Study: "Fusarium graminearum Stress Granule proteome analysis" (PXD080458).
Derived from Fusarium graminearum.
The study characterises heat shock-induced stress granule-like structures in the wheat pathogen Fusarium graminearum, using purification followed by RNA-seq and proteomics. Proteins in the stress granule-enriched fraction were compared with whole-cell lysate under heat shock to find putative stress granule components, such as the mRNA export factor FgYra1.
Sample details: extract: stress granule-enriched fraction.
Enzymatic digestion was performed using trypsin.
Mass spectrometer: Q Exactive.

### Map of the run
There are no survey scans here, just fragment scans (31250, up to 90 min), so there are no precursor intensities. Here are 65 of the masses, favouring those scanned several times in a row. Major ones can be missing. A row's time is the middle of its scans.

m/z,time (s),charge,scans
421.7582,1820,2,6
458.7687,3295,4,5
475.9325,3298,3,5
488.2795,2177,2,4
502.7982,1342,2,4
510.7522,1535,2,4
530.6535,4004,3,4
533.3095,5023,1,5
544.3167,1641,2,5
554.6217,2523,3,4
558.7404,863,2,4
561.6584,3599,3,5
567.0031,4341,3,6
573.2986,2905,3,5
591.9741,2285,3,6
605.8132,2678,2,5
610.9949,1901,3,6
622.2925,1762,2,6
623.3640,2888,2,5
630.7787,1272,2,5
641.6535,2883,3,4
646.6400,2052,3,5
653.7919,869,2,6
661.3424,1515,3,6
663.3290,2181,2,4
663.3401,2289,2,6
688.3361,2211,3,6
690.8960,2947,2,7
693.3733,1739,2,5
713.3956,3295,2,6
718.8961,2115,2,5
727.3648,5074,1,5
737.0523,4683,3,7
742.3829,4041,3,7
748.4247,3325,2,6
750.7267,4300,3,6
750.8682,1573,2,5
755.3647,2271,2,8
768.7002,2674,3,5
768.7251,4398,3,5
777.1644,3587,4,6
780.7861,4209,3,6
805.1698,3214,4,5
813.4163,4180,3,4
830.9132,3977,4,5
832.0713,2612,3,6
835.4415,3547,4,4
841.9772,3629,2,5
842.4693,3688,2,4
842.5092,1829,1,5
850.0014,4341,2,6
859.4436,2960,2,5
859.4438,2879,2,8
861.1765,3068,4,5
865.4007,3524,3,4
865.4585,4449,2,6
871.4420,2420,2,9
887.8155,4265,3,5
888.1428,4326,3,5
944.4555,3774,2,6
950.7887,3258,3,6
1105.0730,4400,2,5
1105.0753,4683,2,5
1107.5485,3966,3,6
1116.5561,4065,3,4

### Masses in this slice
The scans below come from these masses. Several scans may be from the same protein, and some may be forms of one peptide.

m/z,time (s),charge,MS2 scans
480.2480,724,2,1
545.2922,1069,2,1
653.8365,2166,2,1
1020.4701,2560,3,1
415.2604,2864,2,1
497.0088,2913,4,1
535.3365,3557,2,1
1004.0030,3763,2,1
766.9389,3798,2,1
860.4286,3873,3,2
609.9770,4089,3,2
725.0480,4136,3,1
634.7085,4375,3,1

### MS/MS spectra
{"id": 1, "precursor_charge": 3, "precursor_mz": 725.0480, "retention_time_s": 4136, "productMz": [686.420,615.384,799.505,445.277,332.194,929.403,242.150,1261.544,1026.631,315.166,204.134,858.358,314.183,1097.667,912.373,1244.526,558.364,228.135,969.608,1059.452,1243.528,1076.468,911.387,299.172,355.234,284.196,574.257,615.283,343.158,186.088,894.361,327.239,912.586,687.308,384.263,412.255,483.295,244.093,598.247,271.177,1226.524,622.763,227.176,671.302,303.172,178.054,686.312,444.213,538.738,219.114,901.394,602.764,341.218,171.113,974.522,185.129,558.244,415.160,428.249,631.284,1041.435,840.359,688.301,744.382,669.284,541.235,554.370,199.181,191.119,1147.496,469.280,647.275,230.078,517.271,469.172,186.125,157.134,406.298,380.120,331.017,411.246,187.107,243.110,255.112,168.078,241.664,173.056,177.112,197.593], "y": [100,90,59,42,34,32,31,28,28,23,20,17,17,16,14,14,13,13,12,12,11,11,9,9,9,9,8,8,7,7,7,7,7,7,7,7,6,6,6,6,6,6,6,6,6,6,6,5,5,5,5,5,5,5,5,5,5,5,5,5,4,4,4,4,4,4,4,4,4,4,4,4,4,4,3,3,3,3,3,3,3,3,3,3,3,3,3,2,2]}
Interpreted peaks: -
Candidates, best first: no reliable match

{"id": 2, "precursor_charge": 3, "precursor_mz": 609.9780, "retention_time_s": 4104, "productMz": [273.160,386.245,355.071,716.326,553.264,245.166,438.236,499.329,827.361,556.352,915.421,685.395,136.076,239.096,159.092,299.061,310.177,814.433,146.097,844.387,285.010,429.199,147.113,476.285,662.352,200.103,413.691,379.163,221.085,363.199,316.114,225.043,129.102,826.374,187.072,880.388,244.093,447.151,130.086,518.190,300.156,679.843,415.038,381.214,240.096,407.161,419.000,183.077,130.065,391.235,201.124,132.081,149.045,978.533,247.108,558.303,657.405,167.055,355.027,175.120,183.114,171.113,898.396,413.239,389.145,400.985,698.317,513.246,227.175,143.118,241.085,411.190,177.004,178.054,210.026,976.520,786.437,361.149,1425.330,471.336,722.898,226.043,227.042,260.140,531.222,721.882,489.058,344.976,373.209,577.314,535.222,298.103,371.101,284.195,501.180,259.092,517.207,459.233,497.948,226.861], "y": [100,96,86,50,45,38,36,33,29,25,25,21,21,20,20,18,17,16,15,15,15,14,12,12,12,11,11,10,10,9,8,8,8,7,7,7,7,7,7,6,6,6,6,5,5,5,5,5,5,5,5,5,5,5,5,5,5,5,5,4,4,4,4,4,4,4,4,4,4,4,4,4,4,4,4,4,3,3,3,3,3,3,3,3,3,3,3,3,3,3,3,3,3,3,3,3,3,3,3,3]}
Interpreted peaks: -
Candidates, best first: not identified

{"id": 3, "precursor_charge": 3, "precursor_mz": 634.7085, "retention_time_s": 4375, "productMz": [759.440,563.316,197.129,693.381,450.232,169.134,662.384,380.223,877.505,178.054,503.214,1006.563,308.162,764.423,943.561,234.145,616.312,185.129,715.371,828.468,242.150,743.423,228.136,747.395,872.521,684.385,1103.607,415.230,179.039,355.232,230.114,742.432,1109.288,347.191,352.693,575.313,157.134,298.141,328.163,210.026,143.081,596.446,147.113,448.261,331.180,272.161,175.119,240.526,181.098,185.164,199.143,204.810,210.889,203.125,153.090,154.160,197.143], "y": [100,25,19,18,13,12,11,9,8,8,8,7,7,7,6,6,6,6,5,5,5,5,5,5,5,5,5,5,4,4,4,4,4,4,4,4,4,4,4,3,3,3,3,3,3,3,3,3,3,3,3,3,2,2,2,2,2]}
Interpreted peaks:
ion	m/z
y1+ +R	175.119
y4+ +STS	450.232
y5+ +I	563.316
y6+ +V	662.384
y7+ +P	759.440
y7++	380.223
y8+ +I	872.521
y9+ +A	943.561
b2+ +AA	143.081
b3+ +S	230.114
b6+ +FVV	575.313
b9-H2O+	828.468
internal AL-CO	157.134
internal PV-CO	169.134
internal AL	185.129
internal PV	197.129
internal VV	199.143
internal LSA	272.161
Candidates, best first: {"AASFVVLSALAIPVISTSR": "almost certain, 99%"}

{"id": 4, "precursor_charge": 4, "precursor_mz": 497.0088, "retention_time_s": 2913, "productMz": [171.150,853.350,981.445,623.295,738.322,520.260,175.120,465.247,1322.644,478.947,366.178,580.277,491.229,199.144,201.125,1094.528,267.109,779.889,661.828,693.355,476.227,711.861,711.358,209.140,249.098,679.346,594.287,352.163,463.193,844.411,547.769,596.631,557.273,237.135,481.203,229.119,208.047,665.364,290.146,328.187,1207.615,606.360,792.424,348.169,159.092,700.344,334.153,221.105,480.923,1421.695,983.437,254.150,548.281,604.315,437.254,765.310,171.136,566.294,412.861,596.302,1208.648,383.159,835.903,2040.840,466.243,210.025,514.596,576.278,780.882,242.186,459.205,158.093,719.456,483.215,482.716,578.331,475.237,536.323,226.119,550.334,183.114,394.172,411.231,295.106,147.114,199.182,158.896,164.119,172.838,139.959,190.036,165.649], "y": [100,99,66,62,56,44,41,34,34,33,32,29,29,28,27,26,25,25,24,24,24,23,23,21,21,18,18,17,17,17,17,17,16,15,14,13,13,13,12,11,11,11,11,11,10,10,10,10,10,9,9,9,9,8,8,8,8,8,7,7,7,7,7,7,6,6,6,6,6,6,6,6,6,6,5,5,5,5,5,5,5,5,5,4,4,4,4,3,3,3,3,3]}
Interpreted peaks:
ion	m/z
y1+ +R	175.120
y2+ +D	290.146
y3+ +W	476.227
y4+ +F	623.295
y5+ +D	738.322
y6+ +D	853.350
y7+ +K	981.445
y7++	491.229
y8+ +I	1094.528
y8++	547.769
y9+ +I	1207.615
y9++	604.315
y10+ +D	1322.644
y10++	661.828
y11+ +V	1421.695
y11++	711.358
y12++ +H	779.889
y12+++	520.260
y13++ +E	844.411
y14+++ +V	596.302
b2+ +VV	199.144
y1-NH3+	158.093
y3-NH3+	459.205
y7-NH3++	482.716
y13-NH3++	835.903
a2+	171.150
internal VE-CO	201.125
internal HV-CO	209.140
internal VE	229.119
internal HV	237.135
internal IK	242.186
internal EH-H2O	249.098
internal EH	267.109
internal VVE	328.187
internal FW	334.153
internal VEH-H2O	348.169
internal HVD	352.163
internal VEH	366.178
internal VVEH	465.247
internal EHVD	481.203
imm. W	159.092
y7-NH3++ 13C	483.215
y11++ 13C	711.861
Candidates, best first: {"VVVEHVDIIKDDFWDR": "almost certain, 99%"}

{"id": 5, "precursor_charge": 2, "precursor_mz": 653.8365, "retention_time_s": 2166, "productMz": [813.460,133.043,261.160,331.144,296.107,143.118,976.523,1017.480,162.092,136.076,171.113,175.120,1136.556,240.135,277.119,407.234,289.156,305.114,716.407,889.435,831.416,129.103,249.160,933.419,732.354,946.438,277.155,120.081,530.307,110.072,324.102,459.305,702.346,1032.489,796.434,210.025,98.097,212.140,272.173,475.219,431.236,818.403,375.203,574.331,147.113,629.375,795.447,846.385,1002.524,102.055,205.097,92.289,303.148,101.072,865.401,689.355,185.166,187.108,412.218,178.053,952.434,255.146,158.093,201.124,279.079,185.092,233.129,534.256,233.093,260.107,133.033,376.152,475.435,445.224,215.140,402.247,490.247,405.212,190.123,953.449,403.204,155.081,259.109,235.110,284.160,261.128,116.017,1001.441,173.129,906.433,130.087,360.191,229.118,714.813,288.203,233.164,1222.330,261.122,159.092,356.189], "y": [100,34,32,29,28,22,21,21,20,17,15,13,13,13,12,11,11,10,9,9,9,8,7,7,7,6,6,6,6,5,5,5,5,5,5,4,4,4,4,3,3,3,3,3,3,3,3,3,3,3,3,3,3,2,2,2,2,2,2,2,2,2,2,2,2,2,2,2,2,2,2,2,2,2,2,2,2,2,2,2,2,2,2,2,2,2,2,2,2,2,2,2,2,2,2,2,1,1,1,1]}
Interpreted peaks:
ion	m/z
y1+ +R	175.120
y2+ +L	288.203
y3+ +N	402.247
y4+ +Q	530.307
y5+ +V	629.375
y6+ +S	716.407
y7+ +P	813.460
y7++	407.234
y8+ +Y	976.523
y9+ +C[Carbamidomethyl]	1136.556
b2+ +AV	171.113
b3+ +C[Carbamidomethyl]	331.144
y1-NH3+	158.093
y7-H2O+	795.447
y7-NH3+	796.434
a2+	143.118
a3+	303.148
internal PS	185.092
internal SV	187.108
internal YP-CO	233.129
internal VC[Carbamidomethyl]	260.107
internal YP	261.122
internal PSV	284.160
internal C[Carbamidomethyl]Y-CO	296.107
internal C[Carbamidomethyl]Y	324.102
internal PSVQ	412.218
imm. Q	101.072
imm. C(cam)	133.043
imm. Y	136.076
Candidates, best first: {"AVC[Carbamidomethyl]YPSVQNLR": "highly likely, 90%"}

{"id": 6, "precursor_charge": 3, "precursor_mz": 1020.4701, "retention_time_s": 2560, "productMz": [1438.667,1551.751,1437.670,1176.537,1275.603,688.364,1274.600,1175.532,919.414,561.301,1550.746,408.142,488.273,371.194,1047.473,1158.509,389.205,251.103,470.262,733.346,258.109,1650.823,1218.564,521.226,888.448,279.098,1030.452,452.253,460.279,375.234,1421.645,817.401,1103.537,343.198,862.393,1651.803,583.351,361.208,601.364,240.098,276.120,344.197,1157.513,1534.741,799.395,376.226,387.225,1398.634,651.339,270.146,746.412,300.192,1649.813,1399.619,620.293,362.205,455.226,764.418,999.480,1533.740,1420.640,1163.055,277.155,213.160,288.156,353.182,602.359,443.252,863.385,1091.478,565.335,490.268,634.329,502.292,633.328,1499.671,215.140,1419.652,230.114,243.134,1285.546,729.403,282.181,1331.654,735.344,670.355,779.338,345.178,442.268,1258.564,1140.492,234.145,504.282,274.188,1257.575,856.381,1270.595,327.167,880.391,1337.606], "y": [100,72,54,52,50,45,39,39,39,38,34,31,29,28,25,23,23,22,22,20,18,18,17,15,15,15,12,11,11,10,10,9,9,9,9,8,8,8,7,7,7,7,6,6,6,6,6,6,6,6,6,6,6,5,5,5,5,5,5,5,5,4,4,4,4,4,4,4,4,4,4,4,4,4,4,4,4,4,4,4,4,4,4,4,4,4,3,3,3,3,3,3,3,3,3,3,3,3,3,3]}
Interpreted peaks:
ion	m/z
y2+ +SK	234.145
y3+ +Q	362.205
y4+ +Q	490.268
y6+ +PT	688.364
y7+ +E	817.401
y8+ +A	888.448
y10+ +SQ	1103.537
y11+ +D	1218.564
y12+ +I	1331.654
y21++	1163.055
b2+ +DY	279.098
b3+ +E	408.142
b4+ +L	521.226
b5+ +V	620.293
b11+	1285.546
b12+ +I	1398.634
b13+ +T	1499.671
y3-H2O+	344.197
y3-NH3+	345.178
y6-H2O+	670.355
y7-H2O+	799.395
y9-NH3+	999.480
b15-NH3++	856.381
a2+	251.103
Candidates, best first: {"DYELVDPDSHNITQTIDSQAEPTQQSK": "almost certain, 99%"}
Probable second peptide in the scan: TSSLVIYVQQGEGDGETVR, 2+, precursor 1019.51. Ions: y2+ 274.188, b3+ 276.120, y3+ 375.234, b4+ 389.205, b5+ 488.273, y4+ 504.282, y5+ 561.301, y7+ 733.346, b7+ 764.418, y8+ 862.393, y9+ 919.414, y10+ 1047.473, y11+ 1175.532, y12+ 1274.600, y13+ 1437.670, b15+ 1534.741, y14+ 1550.746, y15+ 1649.813

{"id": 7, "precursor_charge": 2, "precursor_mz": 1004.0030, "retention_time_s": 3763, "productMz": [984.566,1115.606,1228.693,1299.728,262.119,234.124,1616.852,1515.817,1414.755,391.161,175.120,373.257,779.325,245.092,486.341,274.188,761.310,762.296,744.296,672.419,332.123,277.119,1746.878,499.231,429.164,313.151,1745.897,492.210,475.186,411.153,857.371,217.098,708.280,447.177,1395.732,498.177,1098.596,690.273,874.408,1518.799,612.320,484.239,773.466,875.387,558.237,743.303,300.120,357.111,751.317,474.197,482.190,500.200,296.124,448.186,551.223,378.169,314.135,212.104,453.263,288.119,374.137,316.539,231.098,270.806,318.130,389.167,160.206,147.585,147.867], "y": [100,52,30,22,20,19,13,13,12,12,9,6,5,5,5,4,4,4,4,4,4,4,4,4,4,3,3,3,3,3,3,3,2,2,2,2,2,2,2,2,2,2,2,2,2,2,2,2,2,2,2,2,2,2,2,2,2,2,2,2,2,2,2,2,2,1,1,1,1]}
Interpreted peaks:
ion	m/z
y1+ +R	175.120
y2+ +V	274.188
y3+ +V	373.257
y4+ +I	486.341
y5+ +W	672.419
y6+ +T	773.466
y8+ +PN	984.566
y9+ +M	1115.606
y10+ +L	1228.693
y11+ +A	1299.728
y12+ +D	1414.755
y13+ +T	1515.817
y14+ +T	1616.852
y15+ +E	1745.897
b2+ +NF	262.119
b3+ +E	391.161
b4+ +T	492.210
b6+ +TD	708.280
b7+ +A	779.325
b2-NH3+	245.092
b3-NH3+	374.137
b4-H2O+	474.197
b4-NH3+	475.186
b6-H2O+	690.273
b7-H2O+	761.310
b7-NH3+	762.296
b8-NH3+	875.387
a2+	234.124
internal PN	212.104
internal ET	231.098
internal FE	277.119
internal TDA	288.119
internal TTD-H2O	300.120
internal PNT	313.151
internal TTD	318.130
internal FET	378.169
internal TTDA	389.167
internal ETTD	447.177
internal PNTW	499.231
internal PNTWI	612.320
Candidates, best first: {"NFETTDALMPNTWIVVR": "almost certain, 99%"}

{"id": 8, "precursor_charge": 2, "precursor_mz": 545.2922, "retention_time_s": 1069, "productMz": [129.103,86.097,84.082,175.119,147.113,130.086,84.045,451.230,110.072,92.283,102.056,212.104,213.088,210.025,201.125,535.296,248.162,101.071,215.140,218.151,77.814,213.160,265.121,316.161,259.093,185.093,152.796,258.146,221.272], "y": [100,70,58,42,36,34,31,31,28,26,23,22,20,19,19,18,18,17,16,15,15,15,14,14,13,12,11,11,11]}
Interpreted peaks: -
Candidates, best first: no peptide assigned

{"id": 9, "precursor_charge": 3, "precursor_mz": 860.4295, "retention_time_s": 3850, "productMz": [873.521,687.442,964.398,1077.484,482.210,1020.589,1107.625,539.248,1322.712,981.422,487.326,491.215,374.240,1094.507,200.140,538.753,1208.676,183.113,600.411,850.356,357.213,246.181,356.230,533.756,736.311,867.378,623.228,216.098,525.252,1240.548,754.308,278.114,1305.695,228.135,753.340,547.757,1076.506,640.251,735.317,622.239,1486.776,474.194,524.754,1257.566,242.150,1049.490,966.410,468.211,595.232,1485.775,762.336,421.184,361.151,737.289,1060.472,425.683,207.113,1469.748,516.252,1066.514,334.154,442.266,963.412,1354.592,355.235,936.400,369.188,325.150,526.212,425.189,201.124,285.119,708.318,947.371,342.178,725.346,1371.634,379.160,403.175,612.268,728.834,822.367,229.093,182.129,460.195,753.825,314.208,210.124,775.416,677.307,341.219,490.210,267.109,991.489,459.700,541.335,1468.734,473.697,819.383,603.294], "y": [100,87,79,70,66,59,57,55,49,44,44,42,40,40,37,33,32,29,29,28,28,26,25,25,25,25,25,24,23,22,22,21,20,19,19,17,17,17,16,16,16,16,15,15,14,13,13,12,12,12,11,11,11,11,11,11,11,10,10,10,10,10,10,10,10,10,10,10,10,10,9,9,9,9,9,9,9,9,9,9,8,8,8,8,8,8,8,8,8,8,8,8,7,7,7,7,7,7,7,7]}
Interpreted peaks:
ion	m/z
y2+ +VK	246.181
y3+ +Q	374.240
y4+ +I	487.326
y5+ +L	600.411
y6+ +S	687.442
y7+ +W	873.521
y8+ +F	1020.589
y9+ +S	1107.625
y10+ +T	1208.676
y11+ +N	1322.712
y12+ +Y	1485.775
b2+ +QV	228.135
b5+ +DC[Carbamidomethyl]H	640.251
b6+ +I	753.340
b7+ +N	867.378
b8+ +N	981.422
b8++	491.215
b9+ +L	1094.507
b9++	547.757
b10+ +Y	1257.566
y3-H2O+	356.230
y3-NH3+	357.213
y11-NH3+	1305.695
b2-H2O+	210.124
b3-H2O+	325.150
b5-H2O+	622.239
b5-NH3+	623.228
b6-NH3+	736.311
b7-NH3+	850.356
b7-H2O++	425.189
b7-NH3++	425.683
b8-H2O+	963.412
b8-NH3+	964.398
b8-H2O++	482.210
b9-H2O+	1076.506
b9-NH3+	1077.484
b9-H2O++	538.753
b9-NH3++	539.248
b10-NH3+	1240.548
b11-NH3+	1354.592
b11-H2O++	677.307
a2+	200.140
a6+	725.346
a9+	1066.514
internal SL-H2O	183.113
internal SL	201.124
internal NT	216.098
internal NN	229.093
internal IQ	242.150
internal YN	278.114
internal SLI	314.208
internal FW	334.154
internal IQV	341.219
internal INN	342.178
internal LIQ	355.235
internal YNT-H2O	361.151
internal YNT	379.160
internal SLIQ	442.266
internal DC[Carbamidomethyl]HI	526.212
y12+ 13C	1486.776
Candidates, best first: {"QVDC[Carbamidomethyl]HINNLYNTSFWSLIQVK": "almost certain, 99%"}

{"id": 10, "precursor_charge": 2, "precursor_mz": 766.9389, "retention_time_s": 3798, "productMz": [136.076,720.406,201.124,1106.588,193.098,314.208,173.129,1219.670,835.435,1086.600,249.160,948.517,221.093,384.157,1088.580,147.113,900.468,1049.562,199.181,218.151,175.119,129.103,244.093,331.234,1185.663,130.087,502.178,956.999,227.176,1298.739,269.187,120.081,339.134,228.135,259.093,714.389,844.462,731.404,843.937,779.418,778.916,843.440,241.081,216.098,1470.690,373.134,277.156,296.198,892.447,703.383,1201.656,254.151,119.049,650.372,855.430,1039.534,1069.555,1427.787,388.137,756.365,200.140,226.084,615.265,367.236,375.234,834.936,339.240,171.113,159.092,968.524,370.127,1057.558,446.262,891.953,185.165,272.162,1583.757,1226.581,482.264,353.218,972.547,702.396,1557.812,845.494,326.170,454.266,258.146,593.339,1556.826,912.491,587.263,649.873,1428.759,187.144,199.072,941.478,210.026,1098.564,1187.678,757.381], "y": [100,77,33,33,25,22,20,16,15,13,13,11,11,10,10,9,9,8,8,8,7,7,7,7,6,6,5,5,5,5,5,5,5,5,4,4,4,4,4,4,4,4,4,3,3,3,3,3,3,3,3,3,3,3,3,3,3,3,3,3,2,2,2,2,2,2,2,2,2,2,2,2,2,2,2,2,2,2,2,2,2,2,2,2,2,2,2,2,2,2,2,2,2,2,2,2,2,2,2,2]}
Interpreted peaks:
ion	m/z
y1+ +R	175.119
y3+ +SL	375.234
y6+ +PTF	720.406
y7+ +D	835.435
y8+ +L	948.517
y9+ +T	1049.562
y10+ +G	1106.588
y11+ +L	1219.670
b2+ +SL	201.124
b3+ +I	314.208
y6-H2O+	702.396
y6-NH3+	703.383
y10-H2O+	1088.580
y11-H2O+	1201.656
b3-H2O+	296.198
a2+	173.129
internal LGT-H2O	254.151
internal LGT	272.162
internal LDP	326.170
imm. F	120.081
Candidates, best first: {"SLILGTLDPTFSLR": "almost certain, 99%"}
Probable second peptide in the scan: GYYLNEEELVNQIREDLAK, 3+, precursor 766.05. Ions: y1+ 147.113, y2+ 218.151, b2+ 221.093, y3+ 331.234, b3+ 384.157, y4+ 446.262, y6+ 731.404, y8+ 972.547, y10+ 1185.663, y11+ 1298.739, y12+ 1427.787, y13+ 1556.826

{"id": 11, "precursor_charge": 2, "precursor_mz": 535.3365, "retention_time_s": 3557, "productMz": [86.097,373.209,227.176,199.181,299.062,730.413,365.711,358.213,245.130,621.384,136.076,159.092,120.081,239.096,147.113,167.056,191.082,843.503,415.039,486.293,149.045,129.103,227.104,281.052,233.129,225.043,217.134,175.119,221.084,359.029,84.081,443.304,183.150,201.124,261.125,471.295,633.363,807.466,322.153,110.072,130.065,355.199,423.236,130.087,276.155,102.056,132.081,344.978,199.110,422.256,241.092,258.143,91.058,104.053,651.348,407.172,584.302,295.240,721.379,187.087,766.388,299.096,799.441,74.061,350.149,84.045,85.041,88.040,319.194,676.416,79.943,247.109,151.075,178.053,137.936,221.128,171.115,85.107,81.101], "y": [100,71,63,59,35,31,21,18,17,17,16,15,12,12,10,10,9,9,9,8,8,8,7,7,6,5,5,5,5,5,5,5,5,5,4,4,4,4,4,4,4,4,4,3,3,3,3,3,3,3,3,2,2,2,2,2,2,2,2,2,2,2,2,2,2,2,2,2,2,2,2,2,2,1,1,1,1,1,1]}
Interpreted peaks:
ion	m/z
y1+ +K	147.113
y2+ +E	276.155
y3+ +P	373.209
y4+ +I	486.293
y5+ +F	633.363
y6+ +P	730.413
y6++	365.711
y7+ +L	843.503
y7++	422.256
b2+ +IL	227.176
y1-H2O+	129.103
y1-NH3+	130.087
y2-H2O+	258.143
y3-H2O+	355.199
a2+	199.181
internal PE-CO	199.110
internal PF-CO	217.134
internal PE	227.104
internal PF	245.130
internal LPF	358.213
internal LLPF	471.295
imm. E-H2O	84.045
imm. K-NH3	84.081
imm. L/I	86.097
imm. E	102.056
imm. F	120.081
Candidates, best first: {"ILLPFIPEK": "almost certain, 99%"}

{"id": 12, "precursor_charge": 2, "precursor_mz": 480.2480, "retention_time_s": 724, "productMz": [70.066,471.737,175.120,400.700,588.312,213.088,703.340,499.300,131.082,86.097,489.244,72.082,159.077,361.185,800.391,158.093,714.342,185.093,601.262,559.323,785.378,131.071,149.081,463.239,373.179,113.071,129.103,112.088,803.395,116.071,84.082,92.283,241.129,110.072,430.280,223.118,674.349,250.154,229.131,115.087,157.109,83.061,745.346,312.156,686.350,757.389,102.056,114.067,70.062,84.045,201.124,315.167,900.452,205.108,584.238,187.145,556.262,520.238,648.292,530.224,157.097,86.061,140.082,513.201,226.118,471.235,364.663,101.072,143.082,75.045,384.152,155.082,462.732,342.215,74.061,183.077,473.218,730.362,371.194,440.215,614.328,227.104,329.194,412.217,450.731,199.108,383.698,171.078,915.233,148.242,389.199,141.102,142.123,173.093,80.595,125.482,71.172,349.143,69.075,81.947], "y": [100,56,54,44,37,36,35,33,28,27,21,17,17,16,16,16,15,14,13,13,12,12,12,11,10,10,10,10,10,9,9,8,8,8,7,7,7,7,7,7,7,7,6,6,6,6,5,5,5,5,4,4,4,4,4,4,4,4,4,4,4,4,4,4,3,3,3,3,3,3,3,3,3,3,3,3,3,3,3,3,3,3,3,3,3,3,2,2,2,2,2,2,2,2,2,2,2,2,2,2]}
Interpreted peaks:
ion	m/z
y1+ +R	175.120
y4+ +ALA	430.280
y5+ +E	559.323
y6+ +D	674.349
y7+ +E	803.395
b4+	530.224
b5+ +A	601.262
b6+ +L	714.342
b7+ +A	785.378
y1-H2O+	157.109
y1-NH3+	158.093
y2-NH3+	229.131
y3-NH3+	342.215
b3-NH3+	384.152
b4-NH3+	513.201
b5-NH3+	584.238
a6+	686.350
a7+	757.389
precursor-NH3++	471.737
imm. E-H2O	84.045
imm. L/I	86.097
imm. E	102.056
imm. R-NH3	112.088
Candidates, best first: {"REDEALAR": "almost certain, 99%"}

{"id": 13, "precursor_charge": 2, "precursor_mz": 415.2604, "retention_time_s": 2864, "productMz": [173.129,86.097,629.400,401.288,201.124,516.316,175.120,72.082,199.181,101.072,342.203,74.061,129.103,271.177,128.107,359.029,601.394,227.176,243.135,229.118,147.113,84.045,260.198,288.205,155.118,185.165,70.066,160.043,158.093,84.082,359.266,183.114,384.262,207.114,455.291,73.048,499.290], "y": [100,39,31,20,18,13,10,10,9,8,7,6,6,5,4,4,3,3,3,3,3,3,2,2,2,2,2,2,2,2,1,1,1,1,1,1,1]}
Interpreted peaks:
ion	m/z
y1+ +R	175.120
y2+ +I	288.205
y3+ +L	401.288
y4+ +D	516.316
y5+ +L	629.400
b2+ +SL	201.124
y1-NH3+	158.093
y2-NH3+	271.177
y3-NH3+	384.262
y4-NH3+	499.290
b2-H2O+	183.114
a2+	173.129
internal LL-CO	199.181
internal LL	227.176
internal LD	229.118
internal LLD	342.203
internal LLDL	455.291
imm. L/I	86.097
Candidates, best first: {"SLLDLIR": "more likely than not, 75%", "TVLDILR": "less likely, 10%"}
The evidence is split between these peptides.

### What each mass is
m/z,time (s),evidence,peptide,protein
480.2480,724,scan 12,REDEALAR,PCI domain-containing protein (A0A9N8NBE6)
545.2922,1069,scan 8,not assigned,-
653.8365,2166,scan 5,AVC[Carbamidomethyl]YPSVQNLR,tRNA(His) guanylyltransferase (A0A1C3YHT4)
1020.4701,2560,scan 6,DYELVDPDSHNITQTIDSQAEPTQQSK,tRNA(His) guanylyltransferase (A0A1C3YHT4)
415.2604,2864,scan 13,SLLDLIR (uncertain),-
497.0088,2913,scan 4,VVVEHVDIIKDDFWDR,tRNA(His) guanylyltransferase (A0A1C3YHT4)
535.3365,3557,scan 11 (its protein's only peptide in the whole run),ILLPFIPEK,MGS207 protein (A0A2H3G3U2) (rests on one peptide)
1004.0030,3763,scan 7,NFETTDALMPNTWIVVR,tRNA(His) guanylyltransferase (A0A1C3YHT4)
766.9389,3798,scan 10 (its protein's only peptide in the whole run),SLILGTLDPTFSLR,CTLH domain-containing protein (A0A9N8NJN8) (rests on one peptide)
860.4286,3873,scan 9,QVDC[Carbamidomethyl]HINNLYNTSFWSLIQVK,tRNA(His) guanylyltransferase (A0A1C3YHT4)
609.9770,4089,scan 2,not assigned,-
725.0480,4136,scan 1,not assigned,-
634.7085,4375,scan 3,AASFVVLSALAIPVISTSR,PCI domain-containing protein (A0A9N8NBE6)

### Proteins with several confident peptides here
- Scans 3 and 12: 2 peptides of PCI domain-containing protein (MDCFG202_LOCUS12228, A0A9N8NBE6, Gibberella zeae). These scans cover residues 341-359 and 892-899 of its 1056 residues.
- Scans 4, 5, 6, 7 and 9: 5 peptides of tRNA(His) guanylyltransferase (FGRAMPH1_01T02297, A0A1C3YHT4, Gibberella zeae). These scans cover residues 11-27, 132-142, 149-169, 216-242 and 257-272 of its 288 residues.